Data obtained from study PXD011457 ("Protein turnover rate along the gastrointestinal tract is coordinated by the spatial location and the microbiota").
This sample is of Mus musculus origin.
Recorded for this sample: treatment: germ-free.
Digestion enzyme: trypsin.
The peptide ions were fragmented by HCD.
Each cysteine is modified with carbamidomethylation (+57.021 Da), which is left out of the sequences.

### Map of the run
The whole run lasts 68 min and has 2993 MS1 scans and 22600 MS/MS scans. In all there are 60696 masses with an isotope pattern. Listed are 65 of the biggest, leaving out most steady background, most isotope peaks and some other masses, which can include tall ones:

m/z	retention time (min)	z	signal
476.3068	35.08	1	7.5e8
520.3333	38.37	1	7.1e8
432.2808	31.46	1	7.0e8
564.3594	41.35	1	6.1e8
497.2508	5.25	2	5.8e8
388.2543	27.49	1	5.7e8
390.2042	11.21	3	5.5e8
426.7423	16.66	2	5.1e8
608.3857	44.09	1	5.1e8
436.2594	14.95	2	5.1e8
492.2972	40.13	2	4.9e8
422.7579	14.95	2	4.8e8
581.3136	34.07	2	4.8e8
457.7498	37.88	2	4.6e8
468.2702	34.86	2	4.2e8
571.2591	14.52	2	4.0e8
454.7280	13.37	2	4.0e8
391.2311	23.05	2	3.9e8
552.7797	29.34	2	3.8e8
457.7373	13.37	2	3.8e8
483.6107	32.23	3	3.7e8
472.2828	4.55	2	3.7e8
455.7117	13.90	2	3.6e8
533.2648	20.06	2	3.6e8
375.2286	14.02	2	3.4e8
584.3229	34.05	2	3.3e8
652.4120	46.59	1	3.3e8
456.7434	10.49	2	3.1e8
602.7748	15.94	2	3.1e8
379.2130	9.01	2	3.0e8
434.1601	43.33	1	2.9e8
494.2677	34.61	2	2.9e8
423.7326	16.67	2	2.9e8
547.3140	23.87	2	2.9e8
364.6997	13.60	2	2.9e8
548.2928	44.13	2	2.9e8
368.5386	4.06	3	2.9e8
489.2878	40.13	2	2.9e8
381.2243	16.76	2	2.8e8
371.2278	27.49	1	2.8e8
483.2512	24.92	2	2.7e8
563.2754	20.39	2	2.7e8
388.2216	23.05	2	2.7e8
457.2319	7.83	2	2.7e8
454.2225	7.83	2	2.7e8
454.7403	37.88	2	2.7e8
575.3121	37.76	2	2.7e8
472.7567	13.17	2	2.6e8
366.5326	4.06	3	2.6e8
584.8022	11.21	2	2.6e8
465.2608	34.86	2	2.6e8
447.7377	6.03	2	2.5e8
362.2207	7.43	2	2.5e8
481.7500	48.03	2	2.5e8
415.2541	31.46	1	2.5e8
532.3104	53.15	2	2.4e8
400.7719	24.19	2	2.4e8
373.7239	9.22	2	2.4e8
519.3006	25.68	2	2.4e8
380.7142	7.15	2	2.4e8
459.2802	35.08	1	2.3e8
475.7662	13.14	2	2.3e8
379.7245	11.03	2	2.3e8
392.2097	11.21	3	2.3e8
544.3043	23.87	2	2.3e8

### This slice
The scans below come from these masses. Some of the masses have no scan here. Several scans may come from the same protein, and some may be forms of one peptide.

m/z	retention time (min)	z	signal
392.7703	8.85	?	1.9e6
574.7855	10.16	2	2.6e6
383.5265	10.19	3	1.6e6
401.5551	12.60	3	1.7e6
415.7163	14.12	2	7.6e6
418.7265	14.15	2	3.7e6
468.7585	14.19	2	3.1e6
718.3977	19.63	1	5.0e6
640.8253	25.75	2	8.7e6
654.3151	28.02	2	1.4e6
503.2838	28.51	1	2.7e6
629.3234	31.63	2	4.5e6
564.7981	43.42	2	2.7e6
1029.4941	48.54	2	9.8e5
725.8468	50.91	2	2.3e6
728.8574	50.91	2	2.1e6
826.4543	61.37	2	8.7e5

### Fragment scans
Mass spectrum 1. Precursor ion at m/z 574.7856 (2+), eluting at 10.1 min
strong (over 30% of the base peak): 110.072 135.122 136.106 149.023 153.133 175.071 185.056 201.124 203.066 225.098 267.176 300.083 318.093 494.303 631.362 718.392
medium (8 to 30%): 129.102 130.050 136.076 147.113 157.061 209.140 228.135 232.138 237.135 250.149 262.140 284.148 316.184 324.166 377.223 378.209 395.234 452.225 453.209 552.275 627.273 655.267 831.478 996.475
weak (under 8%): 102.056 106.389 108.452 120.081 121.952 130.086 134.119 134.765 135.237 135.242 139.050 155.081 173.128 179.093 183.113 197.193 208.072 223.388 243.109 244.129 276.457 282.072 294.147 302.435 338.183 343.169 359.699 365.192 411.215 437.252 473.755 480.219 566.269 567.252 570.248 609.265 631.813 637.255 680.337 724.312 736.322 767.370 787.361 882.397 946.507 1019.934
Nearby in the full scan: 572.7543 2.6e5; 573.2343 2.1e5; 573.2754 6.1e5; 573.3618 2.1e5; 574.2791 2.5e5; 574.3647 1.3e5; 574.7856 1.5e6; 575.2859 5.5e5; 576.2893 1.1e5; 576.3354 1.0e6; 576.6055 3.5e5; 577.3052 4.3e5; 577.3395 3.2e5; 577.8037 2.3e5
Likeliest peptide: DSDLSHVQNK[+6.0201]
Conf.: high, 99%
Source protein: Heterogeneous nuclear ribonucleoprotein Q (Syncrip, Q7TMK9)
Assignments: y1-18 135.122 | a2 175.071 | b3-18 300.083 | b3 318.093 | b2-18 185.056 | imm(H) 110.072 | y6 718.392 | y1 153.133 | y2 267.176 | y4 494.303 | internal-SH 225.098 | y5 631.362 | b2 203.066 | y1-17 136.106 | internal-LS 201.124 | y3 395.234 | y3-17 378.209 | y3-18 377.223 | b6 655.267 | y5(2+) 316.184 | internal-HV 237.135 | internal-SHV 324.166 | y2-17 250.149 | internal-SHVQ 452.225 | internal-DLSH 453.209 | y7 831.478 | a6 627.273 | internal-VQ 228.135 | internal-HV-28 209.140 | b6-18 637.255 | internal-LSH 338.183 | y6(2+) 359.699 | b7-18 736.322 | internal-HVQ 365.192 | internal-LSHV 437.252 | internal-QN 243.109 | b8 882.397 | p-17(2+) 566.269 | internal-LS-18 183.113 | internal-LS-28 173.128 | y8 946.507 | y8(2+) 473.755

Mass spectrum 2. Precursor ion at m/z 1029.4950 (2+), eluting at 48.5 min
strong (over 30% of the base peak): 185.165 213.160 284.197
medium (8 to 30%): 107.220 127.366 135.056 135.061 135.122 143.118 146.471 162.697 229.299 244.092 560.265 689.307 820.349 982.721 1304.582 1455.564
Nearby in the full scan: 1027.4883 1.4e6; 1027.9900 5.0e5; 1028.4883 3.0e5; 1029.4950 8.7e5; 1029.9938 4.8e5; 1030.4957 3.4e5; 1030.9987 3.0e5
Likeliest peptide: VLAVNQENEQLMEDYEK[+6.0201]
Conf.: fairly high, 90%
Source protein: Alpha-actinin-1 (Actn1, Q7TPR4)
Assignments: b2 213.160 | b3 284.197 | a2 185.165 | y4 560.265 | y6 820.349 | internal-EN 244.092 | y5 689.307 | y10 1304.582 | y1-18 135.122

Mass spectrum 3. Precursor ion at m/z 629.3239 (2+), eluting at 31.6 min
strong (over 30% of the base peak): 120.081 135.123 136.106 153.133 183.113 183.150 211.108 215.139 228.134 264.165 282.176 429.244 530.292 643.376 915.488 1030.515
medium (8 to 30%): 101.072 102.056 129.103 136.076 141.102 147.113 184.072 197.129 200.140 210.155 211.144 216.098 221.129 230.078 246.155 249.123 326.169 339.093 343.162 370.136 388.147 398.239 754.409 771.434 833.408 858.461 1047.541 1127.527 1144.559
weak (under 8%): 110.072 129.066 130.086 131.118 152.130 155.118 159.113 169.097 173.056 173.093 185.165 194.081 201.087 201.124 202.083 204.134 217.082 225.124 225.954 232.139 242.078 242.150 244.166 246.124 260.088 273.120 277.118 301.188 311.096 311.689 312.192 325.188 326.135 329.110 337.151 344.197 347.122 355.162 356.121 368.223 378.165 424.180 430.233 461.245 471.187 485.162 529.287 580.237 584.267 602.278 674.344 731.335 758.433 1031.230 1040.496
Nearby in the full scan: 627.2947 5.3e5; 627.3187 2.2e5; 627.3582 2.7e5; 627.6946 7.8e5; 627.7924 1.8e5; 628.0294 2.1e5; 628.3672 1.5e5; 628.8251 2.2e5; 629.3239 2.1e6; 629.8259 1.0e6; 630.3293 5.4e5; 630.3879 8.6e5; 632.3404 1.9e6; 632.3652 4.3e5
Likeliest peptide: LNDGSQITFEK[+6.0201]
Conf.: high, 99%
Source protein: Apoptosis-inducing factor 1, mitochondrial (Aifm1, Q9Z0X1)
Assignments: y4 530.292 | y3 429.244 | y1 153.133 | y9 1030.515 | b2-17 211.108 | y2-18 264.165 | y1-18 135.123 | b2 228.134 | y8 915.488 | y2 282.176 | y5 643.376 | internal-IT 215.139 | imm(F) 120.081 | y1-17 136.106 | y10 1144.559 | internal-ND 230.078 | internal-TF 249.123 | imm(Q) 101.072 | internal-SQ 216.098 | y7 858.461 | a2 200.140 | internal-IT-18 197.129 | internal-DGSQ 388.147 | b3 343.162 | y6-17 754.409 | imm(E) 102.056 | internal-TF-28 221.129 | y10-17 1127.527 | y6 771.434 | internal-DGS-18 242.078 | internal-FE 277.118 | b3-17 326.135 | internal-GSQ 273.120 | internal-ND-28 202.083 | internal-QI 242.150 | internal-SQIT 430.233 | internal-DG 173.056 | internal-TFE 378.165 | internal-DGS 260.088

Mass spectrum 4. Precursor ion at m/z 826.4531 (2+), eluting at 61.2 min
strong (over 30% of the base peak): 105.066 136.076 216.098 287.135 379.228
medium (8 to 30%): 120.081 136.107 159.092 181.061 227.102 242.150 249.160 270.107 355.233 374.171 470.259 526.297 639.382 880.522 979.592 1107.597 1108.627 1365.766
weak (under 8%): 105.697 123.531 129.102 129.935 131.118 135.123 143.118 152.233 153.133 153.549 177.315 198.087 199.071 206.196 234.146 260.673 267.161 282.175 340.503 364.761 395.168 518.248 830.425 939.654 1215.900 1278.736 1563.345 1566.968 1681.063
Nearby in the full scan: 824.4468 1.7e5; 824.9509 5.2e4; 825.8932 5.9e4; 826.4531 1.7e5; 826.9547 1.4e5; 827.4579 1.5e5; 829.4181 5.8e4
Likeliest peptide: SQASGIEVIQLFPEK[+6.0201]
Conf.: high, 99%
Source protein: Apoptosis-inducing factor 1, mitochondrial (Aifm1, Q9Z0X1)
Assignments: b2 216.098 | y3 379.228 | b3 287.135 | y4 526.297 | internal-PE 227.102 | y9 1108.627 | y1-17 136.107 | y7 880.522 | internal-IQ 242.150 | y8 979.592 | y5 639.382 | b4 374.171 | b3-17 270.107 | internal-EVIQ 470.259 | y12 1365.766 | imm(F) 120.081 | internal-IQL 355.233 | y11 1278.736 | y1 153.133 | b2-18 198.087 | b2-17 199.071 | y2 282.175 | y1-18 135.123

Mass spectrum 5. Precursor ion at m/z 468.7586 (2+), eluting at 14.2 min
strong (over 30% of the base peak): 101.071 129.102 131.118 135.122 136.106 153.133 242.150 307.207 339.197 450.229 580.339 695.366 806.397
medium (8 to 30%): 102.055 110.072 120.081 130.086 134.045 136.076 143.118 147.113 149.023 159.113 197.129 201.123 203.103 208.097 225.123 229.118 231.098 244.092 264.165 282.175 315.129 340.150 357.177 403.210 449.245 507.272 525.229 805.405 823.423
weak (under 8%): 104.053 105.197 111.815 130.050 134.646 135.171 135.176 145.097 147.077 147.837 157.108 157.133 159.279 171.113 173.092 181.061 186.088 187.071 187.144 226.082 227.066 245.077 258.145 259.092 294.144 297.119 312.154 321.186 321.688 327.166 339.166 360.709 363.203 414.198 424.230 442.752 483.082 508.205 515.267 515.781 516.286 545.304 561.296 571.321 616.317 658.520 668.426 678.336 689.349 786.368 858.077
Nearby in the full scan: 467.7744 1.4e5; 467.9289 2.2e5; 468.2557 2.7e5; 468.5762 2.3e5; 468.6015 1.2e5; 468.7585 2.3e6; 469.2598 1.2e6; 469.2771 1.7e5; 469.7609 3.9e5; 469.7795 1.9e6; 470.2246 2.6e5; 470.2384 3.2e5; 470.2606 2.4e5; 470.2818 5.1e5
Likeliest peptide: LQDLQGEK[+6.0201]
Conf.: high, 99%
Source protein: Protein diaphanous homolog 1 (Diaph1, O08808)
Assignments: y6 695.366 | y3 339.197 | y7-17 806.397 | y1-18 135.122 | y4-17 450.229 | y1 153.133 | y5 580.339 | b2 242.150 | y1-17 136.106 | imm(Q) 101.071 | y7 823.423 | b2-17 225.123 | b3 357.177 | internal-DL-28 201.123 | imm(E) 102.055 | b3-17 340.150 | y7-18(2+) 403.210 | internal-DL 229.118 | y4-18 449.245 | y2 282.175 | y2-18 264.165 | internal-QD 244.092 | internal-QGE 315.129 | b3-18 339.166 | internal-DLQG 414.198 | internal-QGE-18 297.119 | internal-QG 186.088 | y6-17 678.336 | y3-18 321.186 | internal-GE 187.071

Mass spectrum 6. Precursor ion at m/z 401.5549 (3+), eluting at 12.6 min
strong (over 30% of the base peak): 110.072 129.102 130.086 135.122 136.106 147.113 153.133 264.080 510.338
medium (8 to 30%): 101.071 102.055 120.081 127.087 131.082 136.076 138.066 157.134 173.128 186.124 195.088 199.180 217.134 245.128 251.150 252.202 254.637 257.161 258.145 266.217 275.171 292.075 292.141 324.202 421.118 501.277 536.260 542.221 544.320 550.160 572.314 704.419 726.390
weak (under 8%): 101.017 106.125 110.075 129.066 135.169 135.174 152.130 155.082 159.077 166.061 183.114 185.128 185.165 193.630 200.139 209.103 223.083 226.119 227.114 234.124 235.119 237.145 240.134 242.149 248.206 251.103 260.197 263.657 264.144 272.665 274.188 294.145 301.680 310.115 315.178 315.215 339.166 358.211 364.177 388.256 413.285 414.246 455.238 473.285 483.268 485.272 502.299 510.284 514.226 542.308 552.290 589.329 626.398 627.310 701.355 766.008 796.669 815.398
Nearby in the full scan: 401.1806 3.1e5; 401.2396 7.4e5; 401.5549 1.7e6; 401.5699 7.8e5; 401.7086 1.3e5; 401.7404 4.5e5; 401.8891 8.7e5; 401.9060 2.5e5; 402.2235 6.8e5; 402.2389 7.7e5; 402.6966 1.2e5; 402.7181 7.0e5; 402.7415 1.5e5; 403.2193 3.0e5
Likeliest peptide: ASRVSAENLQK
Conf.: high, 99%
Source protein: Protein diaphanous homolog 1 (Diaph1, O08808)
Assignments: y1-18 129.102 | y1 147.113 | y1-17 130.086 | imm(E) 102.055 | y2-17 258.145 | a6 544.320 | b5 501.277 | b6 572.314 | a2 131.082 | y2-18 257.161 | y2 275.171 | imm(Q) 101.071 | b3 315.178 | b5-18 483.268 | y4-17 485.272 | a5 473.285 | y4 502.299 | b8 815.398 | b4 414.246 | y3 388.256 | b7 701.355 | b2 159.077

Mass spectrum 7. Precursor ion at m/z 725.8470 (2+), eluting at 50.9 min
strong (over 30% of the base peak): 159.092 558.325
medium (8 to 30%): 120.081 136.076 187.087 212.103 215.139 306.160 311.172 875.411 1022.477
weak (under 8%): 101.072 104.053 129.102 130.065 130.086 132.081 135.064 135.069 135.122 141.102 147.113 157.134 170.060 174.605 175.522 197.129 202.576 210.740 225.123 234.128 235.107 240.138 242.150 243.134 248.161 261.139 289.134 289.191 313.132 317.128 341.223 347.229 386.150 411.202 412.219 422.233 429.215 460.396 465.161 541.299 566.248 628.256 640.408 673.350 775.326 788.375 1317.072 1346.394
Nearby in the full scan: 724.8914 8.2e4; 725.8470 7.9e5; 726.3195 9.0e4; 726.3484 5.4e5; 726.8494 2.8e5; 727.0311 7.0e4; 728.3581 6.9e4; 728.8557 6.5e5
Likeliest peptide: ELWFSDDPNVTK
Conf.: high, 99%
Source protein: Apoptosis-inducing factor 1, mitochondrial (Aifm1, Q9Z0X1)
Assignments: imm(W) 159.092 | y5 558.325 | a2 215.139 | internal-PN 212.103 | y8 875.411 | imm(F) 120.081 | y9 1022.477 | internal-PNV 311.172 | y2 248.161 | b3-18 411.202 | b2 243.134 | y1 147.113 | y1-17 130.086 | y6 673.350 | internal-PNVT 412.219 | b2-18 225.123 | y7 788.375 | internal-FSDD 465.161 | y1-18 129.102 | y5-17 541.299 | b3 429.215 | y3 347.229 | internal-FS 235.107

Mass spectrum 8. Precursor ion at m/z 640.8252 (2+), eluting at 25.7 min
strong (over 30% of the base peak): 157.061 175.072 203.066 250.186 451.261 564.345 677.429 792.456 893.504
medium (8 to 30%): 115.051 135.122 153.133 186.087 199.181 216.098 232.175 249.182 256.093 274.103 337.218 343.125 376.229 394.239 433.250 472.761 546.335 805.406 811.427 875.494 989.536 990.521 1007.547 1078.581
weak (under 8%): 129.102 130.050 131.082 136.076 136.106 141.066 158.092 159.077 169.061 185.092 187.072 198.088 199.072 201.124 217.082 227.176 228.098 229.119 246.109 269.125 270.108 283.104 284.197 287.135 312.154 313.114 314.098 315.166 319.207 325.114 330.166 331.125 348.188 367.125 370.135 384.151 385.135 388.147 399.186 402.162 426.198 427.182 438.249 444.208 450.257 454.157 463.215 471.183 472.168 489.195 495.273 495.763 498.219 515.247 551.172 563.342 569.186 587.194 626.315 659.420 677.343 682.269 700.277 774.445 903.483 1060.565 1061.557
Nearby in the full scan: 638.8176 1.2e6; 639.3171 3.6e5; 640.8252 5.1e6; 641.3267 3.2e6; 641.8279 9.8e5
Likeliest peptide: SDANTDLIGGSPK[+6.0201]
Conf.: high, 99%
Source protein: Monocarboxylate transporter 1 (Slc16a1, P53986)
Assignments: b2 203.066 | y5 451.261 | y2 250.186 | y6 564.345 | y8 792.456 | y9 893.504 | y7 677.429 | a2 175.072 | internal-LI-28 199.181 | y10 1007.547 | b3 274.103 | y2-18 232.175 | y3 337.218 | internal-AN 186.087 | y5-18 433.250 | y1 153.133 | y10-17 990.521 | internal-NT 216.098 | y1-18 135.122 | y11 1078.581 | y4 394.239 | internal-GG 115.051 | y6-18 546.335 | b3-18 256.093 | y9-18 875.494 | y10-18 989.536 | y4-18 376.229 | internal-LI 227.176 | internal-DA-28 159.077 | internal-TDL 330.166 | y10-18(2+) 495.273 | y11-17 1061.557 | y8-18 774.445 | internal-NTD 331.125 | internal-DA 187.072 | internal-NTDL 444.208 | y1-17 136.106 | internal-DL-28 201.124 | internal-TDL-18 312.154 | a3 246.109 | internal-DL 229.119 | internal-TD 217.082 | b5-17 472.168 | b4 388.147 | internal-NTD-18 313.114 | b6-17 587.194 | internal-ANT-18 269.125 | y10-17(2+) 495.763 | y7-18 659.420 | internal-AN-28 158.092 | internal-DANT 402.162 | internal-TD-18 199.072 | internal-LIG 284.197 | y11-18 1060.565 | b5 489.195 | b4-18 370.135 | internal-IGGS 315.166 | internal-ANT 287.135 | b5-18 471.183 | y9-18(2+) 438.249 | internal-NT-18 198.088 | internal-SP 185.092 | b7-17 700.277 | y3-18 319.207

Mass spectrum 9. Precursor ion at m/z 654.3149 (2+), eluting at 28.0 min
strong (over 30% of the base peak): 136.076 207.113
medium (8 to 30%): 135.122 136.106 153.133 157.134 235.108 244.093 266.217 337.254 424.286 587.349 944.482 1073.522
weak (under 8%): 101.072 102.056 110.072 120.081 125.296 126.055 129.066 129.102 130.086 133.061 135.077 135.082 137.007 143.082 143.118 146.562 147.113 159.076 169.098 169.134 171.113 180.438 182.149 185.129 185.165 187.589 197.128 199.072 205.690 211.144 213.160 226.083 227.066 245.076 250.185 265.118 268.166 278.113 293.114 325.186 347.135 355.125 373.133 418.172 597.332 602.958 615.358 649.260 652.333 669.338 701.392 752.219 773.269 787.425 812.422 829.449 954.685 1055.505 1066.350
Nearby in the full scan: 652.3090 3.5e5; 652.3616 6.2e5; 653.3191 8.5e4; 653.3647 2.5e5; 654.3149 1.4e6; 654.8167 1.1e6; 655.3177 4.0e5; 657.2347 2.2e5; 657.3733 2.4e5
Likeliest peptide: AYEDQNYSALK[+6.0201]
Conf.: high, 99%
Source protein: Calpain-5 (Capn5, O08688)
Assignments: imm(Y) 136.076 | a2 207.113 | internal-AL-28 157.134 | y1 153.133 | y4 424.286 | y9 1073.522 | b2 235.108 | y8 944.482 | y1-18 135.122 | y1-17 136.106 | y3 337.254 | y2 266.217 | y5 587.349 | internal-DQ 244.093 | internal-YE-28 265.118 | y7-17 812.422 | internal-ED-18 227.066 | y6 701.392 | internal-AL 185.129 | internal-YE 293.114 | y9-18 1055.505 | y7 829.449 | imm(E) 102.056 | internal-NY 278.113 | imm(Q) 101.072 | internal-ED 245.076 | internal-EDQ 373.133 | internal-EDQ-18 355.125 | internal-SA 159.076

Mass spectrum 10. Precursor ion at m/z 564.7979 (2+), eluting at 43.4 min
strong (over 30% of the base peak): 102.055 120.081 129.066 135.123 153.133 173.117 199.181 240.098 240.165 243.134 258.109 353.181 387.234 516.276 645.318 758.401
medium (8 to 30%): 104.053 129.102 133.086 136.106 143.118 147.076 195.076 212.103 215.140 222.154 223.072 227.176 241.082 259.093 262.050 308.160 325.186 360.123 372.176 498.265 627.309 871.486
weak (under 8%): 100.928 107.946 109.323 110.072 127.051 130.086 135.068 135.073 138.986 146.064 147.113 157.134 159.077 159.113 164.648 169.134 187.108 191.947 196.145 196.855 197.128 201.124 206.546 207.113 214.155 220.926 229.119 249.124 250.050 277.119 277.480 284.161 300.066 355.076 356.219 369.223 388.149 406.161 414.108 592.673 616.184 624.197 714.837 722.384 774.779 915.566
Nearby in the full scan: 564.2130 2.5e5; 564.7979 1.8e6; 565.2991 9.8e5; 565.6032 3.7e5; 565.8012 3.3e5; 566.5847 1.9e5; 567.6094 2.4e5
Likeliest peptide: EQILEEFSK[+6.0201]
Conf.: high, 99%
Source protein: Heterogeneous nuclear ribonucleoprotein Q (Syncrip, Q7TMK9)
Assignments: b2-18 240.098 | y6 758.401 | y3 387.234 | b2 258.109 | y2 240.165 | imm(F) 120.081 | y5 645.318 | internal-LE 243.134 | y4 516.276 | y1 153.133 | a1 102.055 | y1-18 135.123 | b3-18 353.181 | internal-IL-28 199.181 | y7 871.486 | y1-17 136.106 | y2-18 222.154 | internal-LEE 372.176 | y4-18 498.265 | y5-18 627.309 | b2-17 241.082 | internal-LE-28 215.140 | internal-IL 227.176 | internal-EE 259.093 | internal-EEF 406.161 | internal-EF-28 249.124 | internal-ILE 356.219 | internal-EEF-18 388.149 | internal-EF 277.119 | y3-18 369.223

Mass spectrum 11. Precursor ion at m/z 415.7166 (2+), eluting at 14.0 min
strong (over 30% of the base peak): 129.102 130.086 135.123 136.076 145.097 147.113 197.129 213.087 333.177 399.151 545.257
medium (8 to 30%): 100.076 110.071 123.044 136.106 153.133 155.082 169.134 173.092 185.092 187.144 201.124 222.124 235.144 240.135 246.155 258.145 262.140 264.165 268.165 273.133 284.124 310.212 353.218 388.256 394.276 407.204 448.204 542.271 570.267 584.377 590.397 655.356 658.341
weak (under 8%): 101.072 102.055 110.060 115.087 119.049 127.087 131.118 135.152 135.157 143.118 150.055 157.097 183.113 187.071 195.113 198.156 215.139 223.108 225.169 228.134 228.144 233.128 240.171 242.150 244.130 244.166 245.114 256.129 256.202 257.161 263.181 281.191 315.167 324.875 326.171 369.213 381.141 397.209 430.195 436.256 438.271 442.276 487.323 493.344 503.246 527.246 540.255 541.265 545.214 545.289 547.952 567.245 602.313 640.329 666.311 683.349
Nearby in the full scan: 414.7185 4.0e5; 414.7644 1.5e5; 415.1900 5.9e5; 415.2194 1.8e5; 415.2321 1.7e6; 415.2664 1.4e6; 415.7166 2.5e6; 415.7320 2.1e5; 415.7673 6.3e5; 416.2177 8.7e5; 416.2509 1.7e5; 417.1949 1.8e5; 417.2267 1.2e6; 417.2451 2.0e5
Likeliest peptide: ATLPDADK
Conf.: high, 99%
Source protein: Alpha-actinin-1 (Actn1, Q7TPR4)
Assignments: y5 545.257 | y1-18 129.102 | y1 147.113 | internal-PDAD 399.151 | y3 333.177 | y1-17 130.086 | a2 145.097 | b2 173.092 | y4 448.204 | y5(2+) 273.133 | b2-18 155.082 | y2 262.140 | y6 658.341 | internal-PDA 284.124 | p-17(2+) 407.204 | b3-18 268.165 | y5-18 527.246 | internal-LPD 326.171 | y3-18 315.167 | y2-18 244.130 | y6-18 640.329 | y2-17 245.114 | internal-LPDA 397.209 | b7-18 666.311 | y4-18 430.195

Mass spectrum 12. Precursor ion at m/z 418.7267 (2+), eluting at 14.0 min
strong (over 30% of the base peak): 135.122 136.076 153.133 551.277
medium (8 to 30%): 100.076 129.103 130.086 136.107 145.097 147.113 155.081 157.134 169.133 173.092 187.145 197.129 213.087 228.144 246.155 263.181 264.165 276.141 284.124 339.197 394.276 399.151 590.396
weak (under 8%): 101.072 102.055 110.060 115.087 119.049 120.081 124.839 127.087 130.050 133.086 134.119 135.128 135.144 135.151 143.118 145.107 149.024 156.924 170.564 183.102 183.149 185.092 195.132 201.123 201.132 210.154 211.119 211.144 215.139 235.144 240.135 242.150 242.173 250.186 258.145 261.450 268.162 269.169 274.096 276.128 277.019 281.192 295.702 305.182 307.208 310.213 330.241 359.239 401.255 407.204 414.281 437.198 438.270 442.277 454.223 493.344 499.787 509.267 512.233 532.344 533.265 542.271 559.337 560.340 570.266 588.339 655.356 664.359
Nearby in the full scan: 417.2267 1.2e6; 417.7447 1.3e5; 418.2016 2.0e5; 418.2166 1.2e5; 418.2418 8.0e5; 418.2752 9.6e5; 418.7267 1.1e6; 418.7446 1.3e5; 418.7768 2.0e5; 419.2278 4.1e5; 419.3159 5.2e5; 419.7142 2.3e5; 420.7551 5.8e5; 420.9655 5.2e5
Relative to scan 11, this peptide measures about 6.02 Da heavier. Shared peaks include that scan's b2. Shifted by that mass: that scan's y1 to 153.133, y2 to 268.162, y3 to 339.197, y4 to 454.223, y5 to 551.277.
Likeliest peptide: ATLPDADK[+6.0201]
Conf.: high, 99%
Source protein: Alpha-actinin-1 (Actn1, Q7TPR4)
Assignments: y1-18 135.122 | y5 551.277 | y1 153.133 | y1-17 136.107 | y3 339.197 | internal-PDAD 399.151 | a2 145.097 | b2 173.092 | y5(2+) 276.141 | internal-PDA 284.124 | b2-18 155.081 | y4 454.223 | y6 664.359 | y2 268.162 | y5-18 533.265 | y4-17 437.198

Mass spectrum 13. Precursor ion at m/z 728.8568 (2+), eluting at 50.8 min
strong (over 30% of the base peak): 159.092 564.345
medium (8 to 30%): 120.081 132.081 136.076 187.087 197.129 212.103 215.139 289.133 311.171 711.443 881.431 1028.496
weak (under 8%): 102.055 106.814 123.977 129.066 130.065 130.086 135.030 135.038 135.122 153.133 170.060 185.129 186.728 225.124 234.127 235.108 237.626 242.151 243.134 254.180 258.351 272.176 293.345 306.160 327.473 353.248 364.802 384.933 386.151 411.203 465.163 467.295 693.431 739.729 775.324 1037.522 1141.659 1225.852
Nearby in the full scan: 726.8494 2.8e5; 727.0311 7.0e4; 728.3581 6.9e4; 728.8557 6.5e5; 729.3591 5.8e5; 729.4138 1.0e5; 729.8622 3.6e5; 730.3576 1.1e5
Relative to scan 7, this peptide measures about 6.02 Da heavier. Shared peaks include scan 7's b2. Moved by the same mass: that scan's y1 to 153.133, y2 to 254.180, y3 to 353.248, y5 to 564.345, y8 to 881.431.
Likeliest peptide: ELWFSDDPNVTK[+6.0201]
Conf.: high, 99%
Source protein: Apoptosis-inducing factor 1, mitochondrial (Aifm1, Q9Z0X1)
Assignments: imm(W) 159.092 | y5 564.345 | a2 215.139 | internal-PN 212.103 | imm(F) 120.081 | y8 881.431 | internal-PNV 311.171 | y9 1028.496 | y1 153.133 | y2 254.180 | b2 243.134 | y1-18 135.122 | y3 353.248 | b3-18 411.203 | internal-FS 235.108 | b2-18 225.124 | internal-FSDD 465.163 | a1 102.055 | y4 467.295

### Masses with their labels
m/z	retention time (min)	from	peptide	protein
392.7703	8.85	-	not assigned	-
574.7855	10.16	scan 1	DSDLSHVQNK[+6.0201]	Syncrip
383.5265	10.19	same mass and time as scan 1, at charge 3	DSDLSHVQNK[+6.0201]	Syncrip
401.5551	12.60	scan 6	ASRVSAENLQK	Diaph1
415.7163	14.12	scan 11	ATLPDADK	Actn1
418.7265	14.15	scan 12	ATLPDADK[+6.0201]	Actn1
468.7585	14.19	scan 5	LQDLQGEK[+6.0201]	Diaph1
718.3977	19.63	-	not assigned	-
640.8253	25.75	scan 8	SDANTDLIGGSPK[+6.0201]	Slc16a1
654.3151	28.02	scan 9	AYEDQNYSALK[+6.0201]	Capn5
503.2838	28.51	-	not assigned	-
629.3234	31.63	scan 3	LNDGSQITFEK[+6.0201]	Aifm1
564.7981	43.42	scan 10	EQILEEFSK[+6.0201]	Syncrip
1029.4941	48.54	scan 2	VLAVNQENEQLMEDYEK[+6.0201]	Actn1
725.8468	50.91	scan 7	ELWFSDDPNVTK	Aifm1
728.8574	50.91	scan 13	ELWFSDDPNVTK[+6.0201]	Aifm1
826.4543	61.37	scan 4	SQASGIEVIQLFPEK[+6.0201]	Aifm1

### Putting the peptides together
- Scans 1 and 10: 2 peptides of Heterogeneous nuclear ribonucleoprotein Q (Syncrip, Q7TMK9). These scans cover residues 82-91 and 257-265 of its 623 residues.
- Scans 2, 11 and 12: 2 peptides of Alpha-actinin-1 (Actn1, Q7TPR4). These scans cover residues 265-281 and 556-563 of its 892 residues.
- Scans 3, 4, 7 and 13: 3 peptides of Apoptosis-inducing factor 1, mitochondrial (Aifm1, Q9Z0X1). These scans cover residues 177-188, 244-254 and 322-336 of its 612 residues.
- Scans 5 and 6: 2 peptides of Protein diaphanous homolog 1 (Diaph1, O08808). These scans cover residues 504-511 and 1030-1040 of its 1255 residues.